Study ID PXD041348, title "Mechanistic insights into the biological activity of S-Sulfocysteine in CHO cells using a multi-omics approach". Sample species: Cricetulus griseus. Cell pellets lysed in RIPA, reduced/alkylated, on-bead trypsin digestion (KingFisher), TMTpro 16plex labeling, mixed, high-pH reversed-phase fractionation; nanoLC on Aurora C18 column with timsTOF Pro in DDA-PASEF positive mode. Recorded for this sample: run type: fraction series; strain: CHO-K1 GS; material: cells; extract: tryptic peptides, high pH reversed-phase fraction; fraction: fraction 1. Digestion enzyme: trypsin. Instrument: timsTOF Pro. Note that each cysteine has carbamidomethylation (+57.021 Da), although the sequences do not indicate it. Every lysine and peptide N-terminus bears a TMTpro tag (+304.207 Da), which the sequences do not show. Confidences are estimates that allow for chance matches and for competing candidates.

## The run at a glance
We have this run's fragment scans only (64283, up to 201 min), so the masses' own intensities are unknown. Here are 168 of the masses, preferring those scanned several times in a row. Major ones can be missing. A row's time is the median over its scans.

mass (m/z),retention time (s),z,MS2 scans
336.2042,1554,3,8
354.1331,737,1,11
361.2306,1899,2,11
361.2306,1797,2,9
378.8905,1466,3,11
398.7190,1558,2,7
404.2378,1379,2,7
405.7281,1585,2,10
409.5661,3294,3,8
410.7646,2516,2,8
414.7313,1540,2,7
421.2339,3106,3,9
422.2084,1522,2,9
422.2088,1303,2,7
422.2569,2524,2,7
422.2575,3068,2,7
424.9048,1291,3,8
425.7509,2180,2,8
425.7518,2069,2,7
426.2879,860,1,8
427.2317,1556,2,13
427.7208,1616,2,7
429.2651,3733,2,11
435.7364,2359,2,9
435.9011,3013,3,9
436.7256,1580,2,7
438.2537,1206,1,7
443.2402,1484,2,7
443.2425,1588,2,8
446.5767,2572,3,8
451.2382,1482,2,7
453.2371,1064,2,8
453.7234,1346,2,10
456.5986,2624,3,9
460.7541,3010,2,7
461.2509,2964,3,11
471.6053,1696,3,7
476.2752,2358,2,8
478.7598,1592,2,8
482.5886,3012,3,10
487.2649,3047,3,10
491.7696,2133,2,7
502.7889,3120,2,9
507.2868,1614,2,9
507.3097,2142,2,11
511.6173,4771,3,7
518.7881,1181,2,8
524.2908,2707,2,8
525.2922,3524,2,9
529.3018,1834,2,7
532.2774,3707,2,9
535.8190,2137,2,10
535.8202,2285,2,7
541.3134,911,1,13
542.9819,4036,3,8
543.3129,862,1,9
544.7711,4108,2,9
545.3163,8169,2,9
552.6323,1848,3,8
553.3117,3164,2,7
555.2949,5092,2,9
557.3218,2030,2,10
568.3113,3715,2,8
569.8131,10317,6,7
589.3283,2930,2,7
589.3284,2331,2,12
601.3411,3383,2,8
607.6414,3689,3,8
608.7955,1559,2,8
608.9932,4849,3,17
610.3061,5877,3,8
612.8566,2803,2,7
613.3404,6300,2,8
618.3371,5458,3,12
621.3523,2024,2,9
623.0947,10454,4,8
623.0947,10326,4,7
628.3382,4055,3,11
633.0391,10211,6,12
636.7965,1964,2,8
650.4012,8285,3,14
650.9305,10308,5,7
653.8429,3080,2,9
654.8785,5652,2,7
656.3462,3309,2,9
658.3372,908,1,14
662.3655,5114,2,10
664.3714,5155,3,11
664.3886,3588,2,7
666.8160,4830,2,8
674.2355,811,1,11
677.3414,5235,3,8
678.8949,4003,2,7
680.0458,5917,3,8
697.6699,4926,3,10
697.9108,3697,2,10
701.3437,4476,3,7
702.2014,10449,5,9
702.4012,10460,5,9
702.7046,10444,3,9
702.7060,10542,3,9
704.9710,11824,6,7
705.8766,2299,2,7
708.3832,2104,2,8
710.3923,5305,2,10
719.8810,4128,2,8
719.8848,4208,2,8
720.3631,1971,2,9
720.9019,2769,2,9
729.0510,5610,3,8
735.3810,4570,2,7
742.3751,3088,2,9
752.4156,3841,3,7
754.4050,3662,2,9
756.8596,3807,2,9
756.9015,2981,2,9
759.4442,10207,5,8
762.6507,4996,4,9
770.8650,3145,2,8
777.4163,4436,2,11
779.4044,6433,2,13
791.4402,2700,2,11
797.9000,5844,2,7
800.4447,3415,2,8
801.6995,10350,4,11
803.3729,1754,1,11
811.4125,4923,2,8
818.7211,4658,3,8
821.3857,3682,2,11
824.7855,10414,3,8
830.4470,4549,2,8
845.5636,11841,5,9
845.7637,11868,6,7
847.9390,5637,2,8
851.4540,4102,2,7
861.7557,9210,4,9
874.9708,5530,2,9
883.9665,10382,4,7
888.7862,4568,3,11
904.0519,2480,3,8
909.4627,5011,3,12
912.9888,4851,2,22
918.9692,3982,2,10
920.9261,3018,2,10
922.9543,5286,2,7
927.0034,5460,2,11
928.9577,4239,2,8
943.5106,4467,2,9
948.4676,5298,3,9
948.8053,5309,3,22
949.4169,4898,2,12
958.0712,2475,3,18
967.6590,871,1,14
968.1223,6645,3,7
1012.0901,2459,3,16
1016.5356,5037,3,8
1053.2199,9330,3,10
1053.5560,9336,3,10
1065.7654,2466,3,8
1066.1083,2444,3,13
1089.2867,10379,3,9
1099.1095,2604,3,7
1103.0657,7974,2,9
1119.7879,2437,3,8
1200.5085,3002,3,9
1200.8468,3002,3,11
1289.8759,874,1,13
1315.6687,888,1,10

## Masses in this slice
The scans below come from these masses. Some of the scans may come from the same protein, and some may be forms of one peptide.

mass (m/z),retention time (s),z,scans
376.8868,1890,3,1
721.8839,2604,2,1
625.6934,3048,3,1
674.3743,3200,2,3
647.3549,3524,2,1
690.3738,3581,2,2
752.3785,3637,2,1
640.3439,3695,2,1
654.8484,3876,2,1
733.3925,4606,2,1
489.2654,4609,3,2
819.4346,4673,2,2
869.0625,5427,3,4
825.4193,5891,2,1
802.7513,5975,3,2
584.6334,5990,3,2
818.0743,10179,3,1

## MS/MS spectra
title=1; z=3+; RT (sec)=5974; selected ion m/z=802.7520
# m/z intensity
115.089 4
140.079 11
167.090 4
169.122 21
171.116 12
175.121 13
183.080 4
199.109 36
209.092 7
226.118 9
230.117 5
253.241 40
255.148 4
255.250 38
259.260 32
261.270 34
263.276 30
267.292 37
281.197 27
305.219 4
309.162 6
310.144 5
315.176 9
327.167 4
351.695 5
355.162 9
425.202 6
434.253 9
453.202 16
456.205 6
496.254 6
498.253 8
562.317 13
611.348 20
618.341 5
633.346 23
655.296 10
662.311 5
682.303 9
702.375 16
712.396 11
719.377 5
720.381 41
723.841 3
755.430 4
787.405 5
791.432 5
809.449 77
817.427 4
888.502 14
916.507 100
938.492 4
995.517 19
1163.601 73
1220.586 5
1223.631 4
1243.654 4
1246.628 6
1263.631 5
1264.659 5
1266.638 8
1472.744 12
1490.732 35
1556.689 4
Suggested sequence: EQASPVPETPAGEPTPELPR
ID confidence: 99%
Competing matches: n/a
Ions assigned:
- y1, 175.121
- internal-TP, 199.109
- internal-PAG, 226.118
- y2-17, 255.148
- internal-TPAG, 327.167
- internal-PAGE, 355.162
- internal-PETP, 425.202
- b1, 434.253
- y9^2, 498.253
- b2, 562.317
- y5, 611.348
- b3, 633.346
- b4-18, 702.375
- y6, 712.396
- b4, 720.381
- y7-18, 791.432
- y7, 809.449
- b5, 817.427
- a6, 888.502
- b6, 916.507
- y8, 938.492
- y9, 995.517
- y11, 1163.601
- b9, 1243.654
- y12-18, 1246.628
- y12, 1264.659
- y14-18, 1472.744
- y14, 1490.732

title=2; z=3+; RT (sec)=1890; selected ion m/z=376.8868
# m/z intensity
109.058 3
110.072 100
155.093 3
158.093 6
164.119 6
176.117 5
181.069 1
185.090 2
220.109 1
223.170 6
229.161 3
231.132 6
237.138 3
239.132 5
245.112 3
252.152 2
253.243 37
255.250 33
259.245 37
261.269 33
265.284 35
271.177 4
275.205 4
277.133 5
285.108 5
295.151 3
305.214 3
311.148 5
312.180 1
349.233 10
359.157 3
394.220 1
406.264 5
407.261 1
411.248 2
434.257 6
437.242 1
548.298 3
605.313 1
Suggested sequence: ENGIVHR
ID confidence: 95%
Competing matches: n/a
Ions assigned:
- imm H, 110.072
- y1-17, 158.093
- y2-17, 295.151
- intact tag, 305.214
- y2, 312.180
- y3-17, 394.220
- a1, 406.264
- y3, 411.248
- b1, 434.257
- b2, 548.298
- b3, 605.313

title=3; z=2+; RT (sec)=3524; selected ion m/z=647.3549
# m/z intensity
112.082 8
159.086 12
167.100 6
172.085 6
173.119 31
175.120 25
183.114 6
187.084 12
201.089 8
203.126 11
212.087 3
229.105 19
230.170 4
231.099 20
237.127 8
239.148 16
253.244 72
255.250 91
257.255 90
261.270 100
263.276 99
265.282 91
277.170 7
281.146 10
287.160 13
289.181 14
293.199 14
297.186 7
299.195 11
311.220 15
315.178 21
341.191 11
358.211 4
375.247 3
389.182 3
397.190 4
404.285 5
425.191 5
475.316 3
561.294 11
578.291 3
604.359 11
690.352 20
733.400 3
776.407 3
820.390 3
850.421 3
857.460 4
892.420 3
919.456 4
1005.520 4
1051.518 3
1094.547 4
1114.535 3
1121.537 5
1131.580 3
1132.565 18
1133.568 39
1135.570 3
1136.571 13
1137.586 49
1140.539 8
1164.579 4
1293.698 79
Suggested sequence: VAEEGESIR
ID confidence: 90%
Competing matches: n/a
Ions assigned:
- y1, 175.120
- y5^2, 281.146
- y3-17, 358.211
- b1, 404.285
- b2, 475.316
- y5, 561.294
- b3, 604.359
- y6, 690.352
- b4, 733.400
- b6, 919.456

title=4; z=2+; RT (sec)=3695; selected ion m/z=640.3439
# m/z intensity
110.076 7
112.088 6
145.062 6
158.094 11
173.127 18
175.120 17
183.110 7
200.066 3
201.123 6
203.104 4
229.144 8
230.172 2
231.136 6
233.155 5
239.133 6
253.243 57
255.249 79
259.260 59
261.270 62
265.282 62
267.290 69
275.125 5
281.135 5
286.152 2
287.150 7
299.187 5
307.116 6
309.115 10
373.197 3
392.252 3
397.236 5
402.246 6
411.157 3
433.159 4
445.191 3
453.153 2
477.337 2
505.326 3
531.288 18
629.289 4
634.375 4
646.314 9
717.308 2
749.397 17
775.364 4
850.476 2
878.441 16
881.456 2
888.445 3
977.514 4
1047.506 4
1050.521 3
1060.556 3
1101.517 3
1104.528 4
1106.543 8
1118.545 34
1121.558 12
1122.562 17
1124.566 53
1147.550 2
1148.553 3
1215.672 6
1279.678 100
Suggested sequence: SIEDEVQR
ID confidence: 80%
Competing matches: SIEDELNR (10%)
The evidence is split between these peptides.
Ions assigned, assuming the first:
- imm R-17, 112.088
- y1-17, 158.094
- y1, 175.120
- y2-17, 286.152
- b1, 392.252
- y3, 402.246
- a2, 477.337
- b2, 505.326
- y4, 531.288
- y5-17, 629.289
- b3, 634.375
- y5, 646.314
- b4, 749.397
- y6, 775.364
- b5, 878.441
- y7, 888.445
- b6, 977.514
- parent, 1279.678

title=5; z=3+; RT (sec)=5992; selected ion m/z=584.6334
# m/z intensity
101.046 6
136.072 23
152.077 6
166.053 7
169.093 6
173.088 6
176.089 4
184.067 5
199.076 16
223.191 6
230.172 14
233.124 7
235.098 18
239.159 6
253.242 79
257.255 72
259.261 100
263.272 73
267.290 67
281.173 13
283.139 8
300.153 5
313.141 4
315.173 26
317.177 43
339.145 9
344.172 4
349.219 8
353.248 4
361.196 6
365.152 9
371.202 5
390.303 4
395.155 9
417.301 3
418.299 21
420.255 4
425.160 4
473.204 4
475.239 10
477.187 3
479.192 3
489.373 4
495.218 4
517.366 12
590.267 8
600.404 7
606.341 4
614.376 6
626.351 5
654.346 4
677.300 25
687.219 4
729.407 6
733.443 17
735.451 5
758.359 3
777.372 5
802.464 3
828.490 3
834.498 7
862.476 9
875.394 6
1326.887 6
Suggested sequence: LVTDENVSDNWR
ID confidence: 90%
Competing matches: n/a
Ions assigned:
- y2-17, 344.172
- y2, 361.196
- a1, 390.303
- b1, 418.299
- y3, 475.239
- a2, 489.373
- b2, 517.366
- y4, 590.267
- b3-18, 600.404
- y5, 677.300
- b4, 733.443
- y6-18, 758.359
- b5, 862.476

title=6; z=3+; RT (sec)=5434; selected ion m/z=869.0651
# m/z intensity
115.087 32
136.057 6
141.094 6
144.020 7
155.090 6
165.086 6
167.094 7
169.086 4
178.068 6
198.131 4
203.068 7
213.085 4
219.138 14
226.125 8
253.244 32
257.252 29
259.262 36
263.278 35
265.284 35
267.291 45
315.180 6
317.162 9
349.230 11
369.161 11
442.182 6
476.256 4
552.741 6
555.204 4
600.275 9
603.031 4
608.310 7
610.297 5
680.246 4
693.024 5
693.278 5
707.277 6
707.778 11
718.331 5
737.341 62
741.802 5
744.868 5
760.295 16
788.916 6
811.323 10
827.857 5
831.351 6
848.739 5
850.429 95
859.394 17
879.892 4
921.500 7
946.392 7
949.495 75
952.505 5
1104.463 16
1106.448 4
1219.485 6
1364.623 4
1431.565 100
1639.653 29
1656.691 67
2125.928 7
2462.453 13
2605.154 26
Suggested sequence: DGMELVPQPDDGTSVCQCHR
ID confidence: 99%
Competing matches: n/a
Ions assigned:
- internal-PD, 213.085
- y9^2, 552.741
- y4, 600.275
- b3, 608.310
- y12-18^2, 707.277
- y12-17^2, 707.778
- b4, 737.341
- y5, 760.295
- b5, 850.429
- a6, 921.500
- y7, 946.392
- b6, 949.495
- y9, 1104.463
- y10, 1219.485
- y12, 1431.565
- y14-17, 1639.653
- y14, 1656.691
- parent, 2605.154

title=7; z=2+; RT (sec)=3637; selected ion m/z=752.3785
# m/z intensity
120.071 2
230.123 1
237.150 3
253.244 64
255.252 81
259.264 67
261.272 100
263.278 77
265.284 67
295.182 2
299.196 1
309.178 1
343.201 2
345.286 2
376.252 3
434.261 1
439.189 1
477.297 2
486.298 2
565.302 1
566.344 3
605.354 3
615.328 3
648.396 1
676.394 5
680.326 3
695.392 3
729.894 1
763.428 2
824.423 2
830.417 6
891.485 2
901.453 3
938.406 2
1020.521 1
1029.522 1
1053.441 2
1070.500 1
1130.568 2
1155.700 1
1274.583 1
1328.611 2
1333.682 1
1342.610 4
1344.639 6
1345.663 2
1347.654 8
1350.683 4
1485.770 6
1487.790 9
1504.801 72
Suggested sequence: EMDEEDK
ID confidence: 90%
Competing matches: n/a
Ions assigned:
- b1, 434.261
- b2, 565.302
- y2, 566.344
- b3, 680.326
- y3, 695.392
- y4, 824.423
- b5, 938.406
- b6, 1053.441
- y6, 1070.500

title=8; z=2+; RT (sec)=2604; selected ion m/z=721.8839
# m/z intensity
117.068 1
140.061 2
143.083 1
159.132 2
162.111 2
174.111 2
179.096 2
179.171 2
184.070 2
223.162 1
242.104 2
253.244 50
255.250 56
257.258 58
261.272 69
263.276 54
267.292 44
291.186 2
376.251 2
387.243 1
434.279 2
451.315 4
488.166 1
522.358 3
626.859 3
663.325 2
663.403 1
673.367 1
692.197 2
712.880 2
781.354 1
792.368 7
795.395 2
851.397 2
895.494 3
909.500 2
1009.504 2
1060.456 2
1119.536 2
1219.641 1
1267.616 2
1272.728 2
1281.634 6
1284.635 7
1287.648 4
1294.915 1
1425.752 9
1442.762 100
Suggested sequence: ENDEEAK
ID confidence: 90%
Competing matches: n/a
Ions assigned:
- y1, 451.315
- y2, 522.358
- b3, 663.325
- parent-18^2, 712.880
- b4, 792.368
- y6, 1009.504
- parent, 1442.762

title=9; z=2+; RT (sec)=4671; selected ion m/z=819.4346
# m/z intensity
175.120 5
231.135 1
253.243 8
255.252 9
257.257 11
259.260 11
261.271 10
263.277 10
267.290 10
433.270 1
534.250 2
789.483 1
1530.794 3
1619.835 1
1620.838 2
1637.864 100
Suggested sequence: QVSGLTVDTEER
ID confidence: 90%
Competing matches: n/a
Ions assigned:
- y1, 175.120
- b1, 433.270
- y4, 534.250
- b5, 789.483
- parent, 1637.864

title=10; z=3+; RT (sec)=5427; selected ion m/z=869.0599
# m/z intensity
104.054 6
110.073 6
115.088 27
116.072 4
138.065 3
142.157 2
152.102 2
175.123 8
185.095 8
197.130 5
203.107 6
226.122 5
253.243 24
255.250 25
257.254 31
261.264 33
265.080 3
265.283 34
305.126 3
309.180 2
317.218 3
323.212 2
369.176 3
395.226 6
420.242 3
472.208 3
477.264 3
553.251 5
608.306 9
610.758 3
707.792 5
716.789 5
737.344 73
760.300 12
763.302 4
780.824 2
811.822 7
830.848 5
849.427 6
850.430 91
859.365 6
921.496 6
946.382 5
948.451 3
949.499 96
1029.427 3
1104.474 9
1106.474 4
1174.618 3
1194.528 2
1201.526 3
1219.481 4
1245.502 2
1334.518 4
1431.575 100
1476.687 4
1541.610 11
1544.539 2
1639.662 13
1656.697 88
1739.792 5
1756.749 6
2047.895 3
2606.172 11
Same precursor as scan 6 and at about the same time. Shared peaks include scan 6's b5, b6, y5, y7, y9, y10, y12 and y14.
Suggested sequence: DGMELVPQPDDGTSVCQCHR
ID confidence: 99%
Competing matches: n/a
Ions assigned:
- imm M, 104.054
- imm H, 110.073
- internal-VP, 197.130
- b1, 420.242
- y3, 472.208
- b2, 477.264
- b3, 608.306
- b4, 737.344
- y5, 760.300
- b5, 850.430
- y6, 859.365
- y7, 946.382
- b6, 949.499
- y8-18, 1029.427
- y9, 1104.474
- b8, 1174.618
- y10, 1219.481
- y11, 1334.518
- y12, 1431.575
- y13-18, 1541.610
- y14-17, 1639.662
- y14, 1656.697

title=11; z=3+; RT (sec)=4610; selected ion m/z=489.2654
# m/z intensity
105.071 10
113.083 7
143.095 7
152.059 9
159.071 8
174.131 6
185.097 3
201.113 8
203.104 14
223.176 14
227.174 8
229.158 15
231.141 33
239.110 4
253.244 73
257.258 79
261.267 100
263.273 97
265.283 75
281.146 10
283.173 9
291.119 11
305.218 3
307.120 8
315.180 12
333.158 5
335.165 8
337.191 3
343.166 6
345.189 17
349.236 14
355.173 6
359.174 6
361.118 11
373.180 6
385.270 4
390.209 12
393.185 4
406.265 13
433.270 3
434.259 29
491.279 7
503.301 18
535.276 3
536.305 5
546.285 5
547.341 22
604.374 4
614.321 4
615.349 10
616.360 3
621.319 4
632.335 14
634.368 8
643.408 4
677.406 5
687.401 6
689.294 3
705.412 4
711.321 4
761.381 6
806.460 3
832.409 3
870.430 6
Suggested sequence: ELSAEELSQR
ID confidence: 99%
Competing matches: n/a
Ions assigned:
- y3-17, 373.180
- y3, 390.209
- a1, 406.265
- b1, 434.259
- y4, 503.301
- b2, 547.341
- y5-18, 614.321
- b3-18, 616.360
- y5, 632.335
- b3, 634.368
- b4-18, 687.401
- b4, 705.412
- y6, 761.381
- y7, 832.409

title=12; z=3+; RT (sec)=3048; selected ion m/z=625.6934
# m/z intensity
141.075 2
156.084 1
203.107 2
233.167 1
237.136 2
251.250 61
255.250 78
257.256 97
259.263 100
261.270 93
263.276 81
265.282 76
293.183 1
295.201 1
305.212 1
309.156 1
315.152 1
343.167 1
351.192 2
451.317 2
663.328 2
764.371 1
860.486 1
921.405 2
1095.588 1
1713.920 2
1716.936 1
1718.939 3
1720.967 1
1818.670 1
Suggested sequence: ENDEEAKK
ID confidence: 90%
Competing matches: n/a
Ions assigned:
- intact tag, 305.212
- y1, 451.317
- b3, 663.328
- b5, 921.405

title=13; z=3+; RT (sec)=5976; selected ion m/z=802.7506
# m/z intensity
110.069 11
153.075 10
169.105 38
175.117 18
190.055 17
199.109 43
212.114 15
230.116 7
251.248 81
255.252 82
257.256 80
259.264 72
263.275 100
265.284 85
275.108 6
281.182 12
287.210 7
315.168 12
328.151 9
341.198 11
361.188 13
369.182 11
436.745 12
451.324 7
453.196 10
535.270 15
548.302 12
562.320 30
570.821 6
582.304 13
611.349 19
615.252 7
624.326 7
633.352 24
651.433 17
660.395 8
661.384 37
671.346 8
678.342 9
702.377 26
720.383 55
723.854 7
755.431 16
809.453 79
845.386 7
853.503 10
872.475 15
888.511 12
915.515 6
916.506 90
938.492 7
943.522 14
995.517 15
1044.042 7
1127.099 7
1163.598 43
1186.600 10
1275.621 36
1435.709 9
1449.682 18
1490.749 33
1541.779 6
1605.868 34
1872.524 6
The same precursor as scan 1 and at about the same time. The peaks in common include that scan's b6, y1, y5, y7, y8, y9, y11 and y14.
Suggested sequence: EQASPVPETPAGEPTPELPR
ID confidence: 99%
Competing matches: n/a
Ions assigned:
- y1, 175.117
- internal-PET, 328.151
- b2, 562.320
- y11^2, 582.304
- y5, 611.349
- b3, 633.352
- b4-18, 702.377
- b4, 720.383
- y7, 809.453
- a6, 888.511
- b6, 916.506
- y8, 938.492
- y9, 995.517
- y11, 1163.598
- y14, 1490.749

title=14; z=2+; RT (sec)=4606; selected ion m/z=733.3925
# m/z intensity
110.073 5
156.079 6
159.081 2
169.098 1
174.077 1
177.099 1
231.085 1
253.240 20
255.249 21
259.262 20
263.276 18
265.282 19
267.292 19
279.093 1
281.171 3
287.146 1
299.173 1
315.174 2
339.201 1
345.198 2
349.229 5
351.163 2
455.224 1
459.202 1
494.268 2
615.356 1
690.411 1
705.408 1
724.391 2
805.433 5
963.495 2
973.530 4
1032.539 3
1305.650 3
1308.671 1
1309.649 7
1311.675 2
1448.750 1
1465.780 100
Suggested sequence: ELSAEELSQR
ID confidence: 90%
Competing matches: n/a
Ions assigned:
- b4, 705.408
- parent-18^2, 724.391
- b6, 963.495
- y9, 1032.539
- parent, 1465.780

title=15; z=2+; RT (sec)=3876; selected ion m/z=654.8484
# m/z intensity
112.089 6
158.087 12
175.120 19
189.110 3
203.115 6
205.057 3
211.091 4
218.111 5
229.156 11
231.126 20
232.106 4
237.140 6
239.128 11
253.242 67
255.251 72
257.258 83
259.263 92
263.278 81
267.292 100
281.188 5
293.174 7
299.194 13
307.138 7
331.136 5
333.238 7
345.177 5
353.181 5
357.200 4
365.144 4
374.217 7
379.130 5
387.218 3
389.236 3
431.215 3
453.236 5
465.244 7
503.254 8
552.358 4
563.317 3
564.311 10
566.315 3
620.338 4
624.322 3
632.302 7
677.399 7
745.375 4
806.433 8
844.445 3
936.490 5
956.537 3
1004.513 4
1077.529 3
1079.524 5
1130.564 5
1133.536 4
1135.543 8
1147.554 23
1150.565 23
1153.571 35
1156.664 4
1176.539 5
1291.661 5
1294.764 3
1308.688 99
Suggested sequence: CVLEEAQR
ID confidence: 90%
Competing matches: n/a
Ions assigned:
- y1, 175.120
- y3, 374.217
- b1, 465.244
- y4, 503.254
- b2, 564.311
- y5, 632.302
- b3, 677.399
- y6, 745.375
- b4, 806.433
- y7, 844.445
- parent, 1308.688

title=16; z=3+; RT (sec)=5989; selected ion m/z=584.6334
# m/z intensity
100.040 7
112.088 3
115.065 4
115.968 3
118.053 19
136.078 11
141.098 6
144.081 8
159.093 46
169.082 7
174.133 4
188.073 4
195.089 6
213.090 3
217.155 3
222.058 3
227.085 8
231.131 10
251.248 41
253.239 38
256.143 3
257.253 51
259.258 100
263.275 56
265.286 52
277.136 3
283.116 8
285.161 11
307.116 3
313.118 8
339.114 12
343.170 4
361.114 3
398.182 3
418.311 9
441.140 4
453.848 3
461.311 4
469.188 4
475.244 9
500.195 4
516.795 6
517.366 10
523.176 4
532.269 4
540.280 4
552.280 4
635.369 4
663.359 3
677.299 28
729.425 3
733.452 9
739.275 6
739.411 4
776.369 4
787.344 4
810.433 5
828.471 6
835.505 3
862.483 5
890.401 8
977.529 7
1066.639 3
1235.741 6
The same precursor as scan 5 and at about the same time. Recurring here: scan 5's b2, b5, y3 and y5.
Suggested sequence: LVTDENVSDNWR
ID confidence: 99%
Competing matches: n/a
Ions assigned:
- imm R-17, 112.088
- imm W, 159.093
- y3, 475.244
- b2, 517.366
- y5, 677.299
- y6, 776.369
- b5, 862.483
- y7, 890.401

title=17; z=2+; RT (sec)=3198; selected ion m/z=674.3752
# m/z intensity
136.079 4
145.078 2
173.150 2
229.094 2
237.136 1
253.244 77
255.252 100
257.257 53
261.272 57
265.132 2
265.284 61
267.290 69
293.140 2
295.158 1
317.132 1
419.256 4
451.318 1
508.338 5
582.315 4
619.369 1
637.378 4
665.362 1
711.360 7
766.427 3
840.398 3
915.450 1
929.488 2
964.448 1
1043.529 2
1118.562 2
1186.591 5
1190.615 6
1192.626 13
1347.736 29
Suggested sequence: none found

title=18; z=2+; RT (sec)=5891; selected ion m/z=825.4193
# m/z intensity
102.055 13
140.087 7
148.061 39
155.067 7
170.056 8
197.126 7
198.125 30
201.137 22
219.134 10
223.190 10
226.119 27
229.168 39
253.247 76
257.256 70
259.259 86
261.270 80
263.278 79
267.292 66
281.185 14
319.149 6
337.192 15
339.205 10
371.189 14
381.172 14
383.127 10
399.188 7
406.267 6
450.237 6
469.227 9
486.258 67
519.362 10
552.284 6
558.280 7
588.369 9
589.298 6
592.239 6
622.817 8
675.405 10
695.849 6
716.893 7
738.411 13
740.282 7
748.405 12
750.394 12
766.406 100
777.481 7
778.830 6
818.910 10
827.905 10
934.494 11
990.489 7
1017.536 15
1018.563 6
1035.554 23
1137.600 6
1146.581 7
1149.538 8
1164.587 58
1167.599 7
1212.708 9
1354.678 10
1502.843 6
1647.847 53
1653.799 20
Suggested sequence: TLSCPATEPQIE
ID confidence: 99%
Competing matches: n/a
Ions assigned:
- imm E, 102.055
- y1, 148.061
- internal-PQI, 339.205
- y3-18, 371.189
- internal-PATE, 399.188
- b1, 406.267
- y4-17, 469.227
- y4, 486.258
- b3-18, 588.369
- b4-18, 748.405
- b4, 766.406
- b6, 934.494
- b7-18, 1017.536
- b7, 1035.554
- b8-18, 1146.581
- b8, 1164.587

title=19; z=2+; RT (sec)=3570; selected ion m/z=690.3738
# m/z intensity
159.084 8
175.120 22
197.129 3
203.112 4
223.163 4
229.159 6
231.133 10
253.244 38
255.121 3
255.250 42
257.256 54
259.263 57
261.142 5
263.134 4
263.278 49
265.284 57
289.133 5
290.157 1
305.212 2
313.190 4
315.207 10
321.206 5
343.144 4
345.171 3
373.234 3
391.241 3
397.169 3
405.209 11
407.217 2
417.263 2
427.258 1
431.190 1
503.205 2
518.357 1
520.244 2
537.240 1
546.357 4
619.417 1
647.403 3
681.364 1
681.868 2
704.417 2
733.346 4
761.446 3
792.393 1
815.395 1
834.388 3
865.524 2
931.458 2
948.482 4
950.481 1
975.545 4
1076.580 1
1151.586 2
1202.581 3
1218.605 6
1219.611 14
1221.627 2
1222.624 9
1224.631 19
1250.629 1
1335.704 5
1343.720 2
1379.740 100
Suggested sequence: QLTGGVDTER
ID confidence: 90%
Competing matches: n/a
Ions assigned:
- y1, 175.120
- intact tag, 305.212
- y3, 405.209
- y4-17, 503.205
- a2, 518.357
- y4, 520.244
- b2, 546.357
- a3, 619.417
- b3, 647.403
- parent-18^2, 681.364
- parent-17^2, 681.868
- b4, 704.417
- y7, 733.346
- b5, 761.446
- y8, 834.388
- b7, 975.545
- b8, 1076.580
- parent, 1379.740

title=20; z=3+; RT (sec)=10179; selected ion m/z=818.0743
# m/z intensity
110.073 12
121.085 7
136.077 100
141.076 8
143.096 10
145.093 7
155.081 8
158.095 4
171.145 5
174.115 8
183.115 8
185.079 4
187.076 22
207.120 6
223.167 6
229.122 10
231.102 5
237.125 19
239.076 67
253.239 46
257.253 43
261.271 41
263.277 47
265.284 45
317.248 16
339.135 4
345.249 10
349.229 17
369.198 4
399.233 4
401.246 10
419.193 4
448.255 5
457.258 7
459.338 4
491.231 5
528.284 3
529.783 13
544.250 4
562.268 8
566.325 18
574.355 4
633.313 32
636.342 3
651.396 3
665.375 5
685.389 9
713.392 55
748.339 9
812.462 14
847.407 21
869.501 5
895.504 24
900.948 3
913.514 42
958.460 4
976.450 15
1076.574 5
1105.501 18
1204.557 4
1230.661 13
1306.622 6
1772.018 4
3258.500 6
Suggested sequence: GFGFVTYATVEEVDAAMNAR
ID confidence: 99%
Competing matches: n/a
Ions assigned:
- imm Y, 136.077
- y10-18^2, 544.250
- b3, 566.325
- y6, 633.313
- b4, 713.392
- y7, 748.339
- b5, 812.462
- y8, 847.407
- b6-18, 895.504
- b6, 913.514
- y9, 976.450
- b7, 1076.574
- y10, 1105.501
- y11, 1204.557

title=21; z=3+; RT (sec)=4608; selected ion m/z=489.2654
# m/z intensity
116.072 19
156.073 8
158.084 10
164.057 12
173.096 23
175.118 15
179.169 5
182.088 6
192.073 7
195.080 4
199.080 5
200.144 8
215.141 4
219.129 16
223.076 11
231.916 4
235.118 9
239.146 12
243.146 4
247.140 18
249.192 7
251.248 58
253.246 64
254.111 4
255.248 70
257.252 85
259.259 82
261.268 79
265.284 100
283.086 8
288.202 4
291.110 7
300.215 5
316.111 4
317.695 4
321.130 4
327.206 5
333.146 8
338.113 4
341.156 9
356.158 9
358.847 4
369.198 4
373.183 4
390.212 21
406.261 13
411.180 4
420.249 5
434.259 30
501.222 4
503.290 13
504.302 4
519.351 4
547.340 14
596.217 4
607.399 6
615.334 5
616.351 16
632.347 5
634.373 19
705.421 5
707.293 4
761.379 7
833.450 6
Same precursor as scan 11 and at about the same time. The peaks in common include scan 11's b1, b2, b3, b4, y3, y4, y5 and y6.
Suggested sequence: ELSAEELSQR
ID confidence: 99%
Competing matches: n/a
Ions assigned:
- y1, 175.118
- y4-18^2, 243.146
- y3-17, 373.183
- y3, 390.212
- a1, 406.261
- b1, 434.259
- y4, 503.290
- a2, 519.351
- b2, 547.340
- b3-18, 616.351
- y5, 632.347
- b3, 634.373
- b4, 705.421
- y6, 761.379

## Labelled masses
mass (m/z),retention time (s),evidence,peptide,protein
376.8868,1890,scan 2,ENGIVHR,Serine/threonine-protein kinase TBK1 (A0A8C2LUS8)
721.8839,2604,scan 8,ENDEEAK,Poglut3
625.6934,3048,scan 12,ENDEEAKK,Poglut3
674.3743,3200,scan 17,unknown,-
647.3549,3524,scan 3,VAEEGESIR,Eif4g3
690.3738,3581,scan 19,QLTGGVDTER,Eif4g3
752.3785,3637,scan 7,EMDEEDK,exodeoxyribonuclease III (A0A061I210)
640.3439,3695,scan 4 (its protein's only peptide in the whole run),SIEDEVQR (uncertain),"Farsa, if the peptide is right (rests on one peptide)"
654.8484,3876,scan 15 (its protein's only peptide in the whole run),CVLEEAQR,Osbpl8 (rests on one peptide)
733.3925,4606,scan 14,ELSAEELSQR,Eif4g3
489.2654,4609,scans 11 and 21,ELSAEELSQR,Eif4g3
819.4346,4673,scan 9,QVSGLTVDTEER,Eif4g3
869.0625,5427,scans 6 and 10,DGMELVPQPDDGTSVCQCHR,Poglut3
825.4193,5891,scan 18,TLSCPATEPQIE,Poglut3
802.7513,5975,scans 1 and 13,EQASPVPETPAGEPTPELPR,Eif4g3
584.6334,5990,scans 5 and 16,LVTDENVSDNWR,Acp1
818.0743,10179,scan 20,GFGFVTYATVEEVDAAMNAR,Hnrnpa1

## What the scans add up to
- Scans 1, 3, 9, 11, 13, 14, 19 and 21: 5 peptides of Eukaryotic translation initiation factor 4 gamma, 3 (Eif4g3, A0A8C2N0C6). These scans cover residues 378-397, 578-586, 903-914, 1283-1292 and 1510-1519 of its 1675 residues.
- Scans 6, 8, 10, 12 and 18: 4 peptides of KDEL motif-containing protein 2 (Poglut3, A0A061I344). These scans cover residues 153-164, 432-439 and 480-499 of its 507 residues.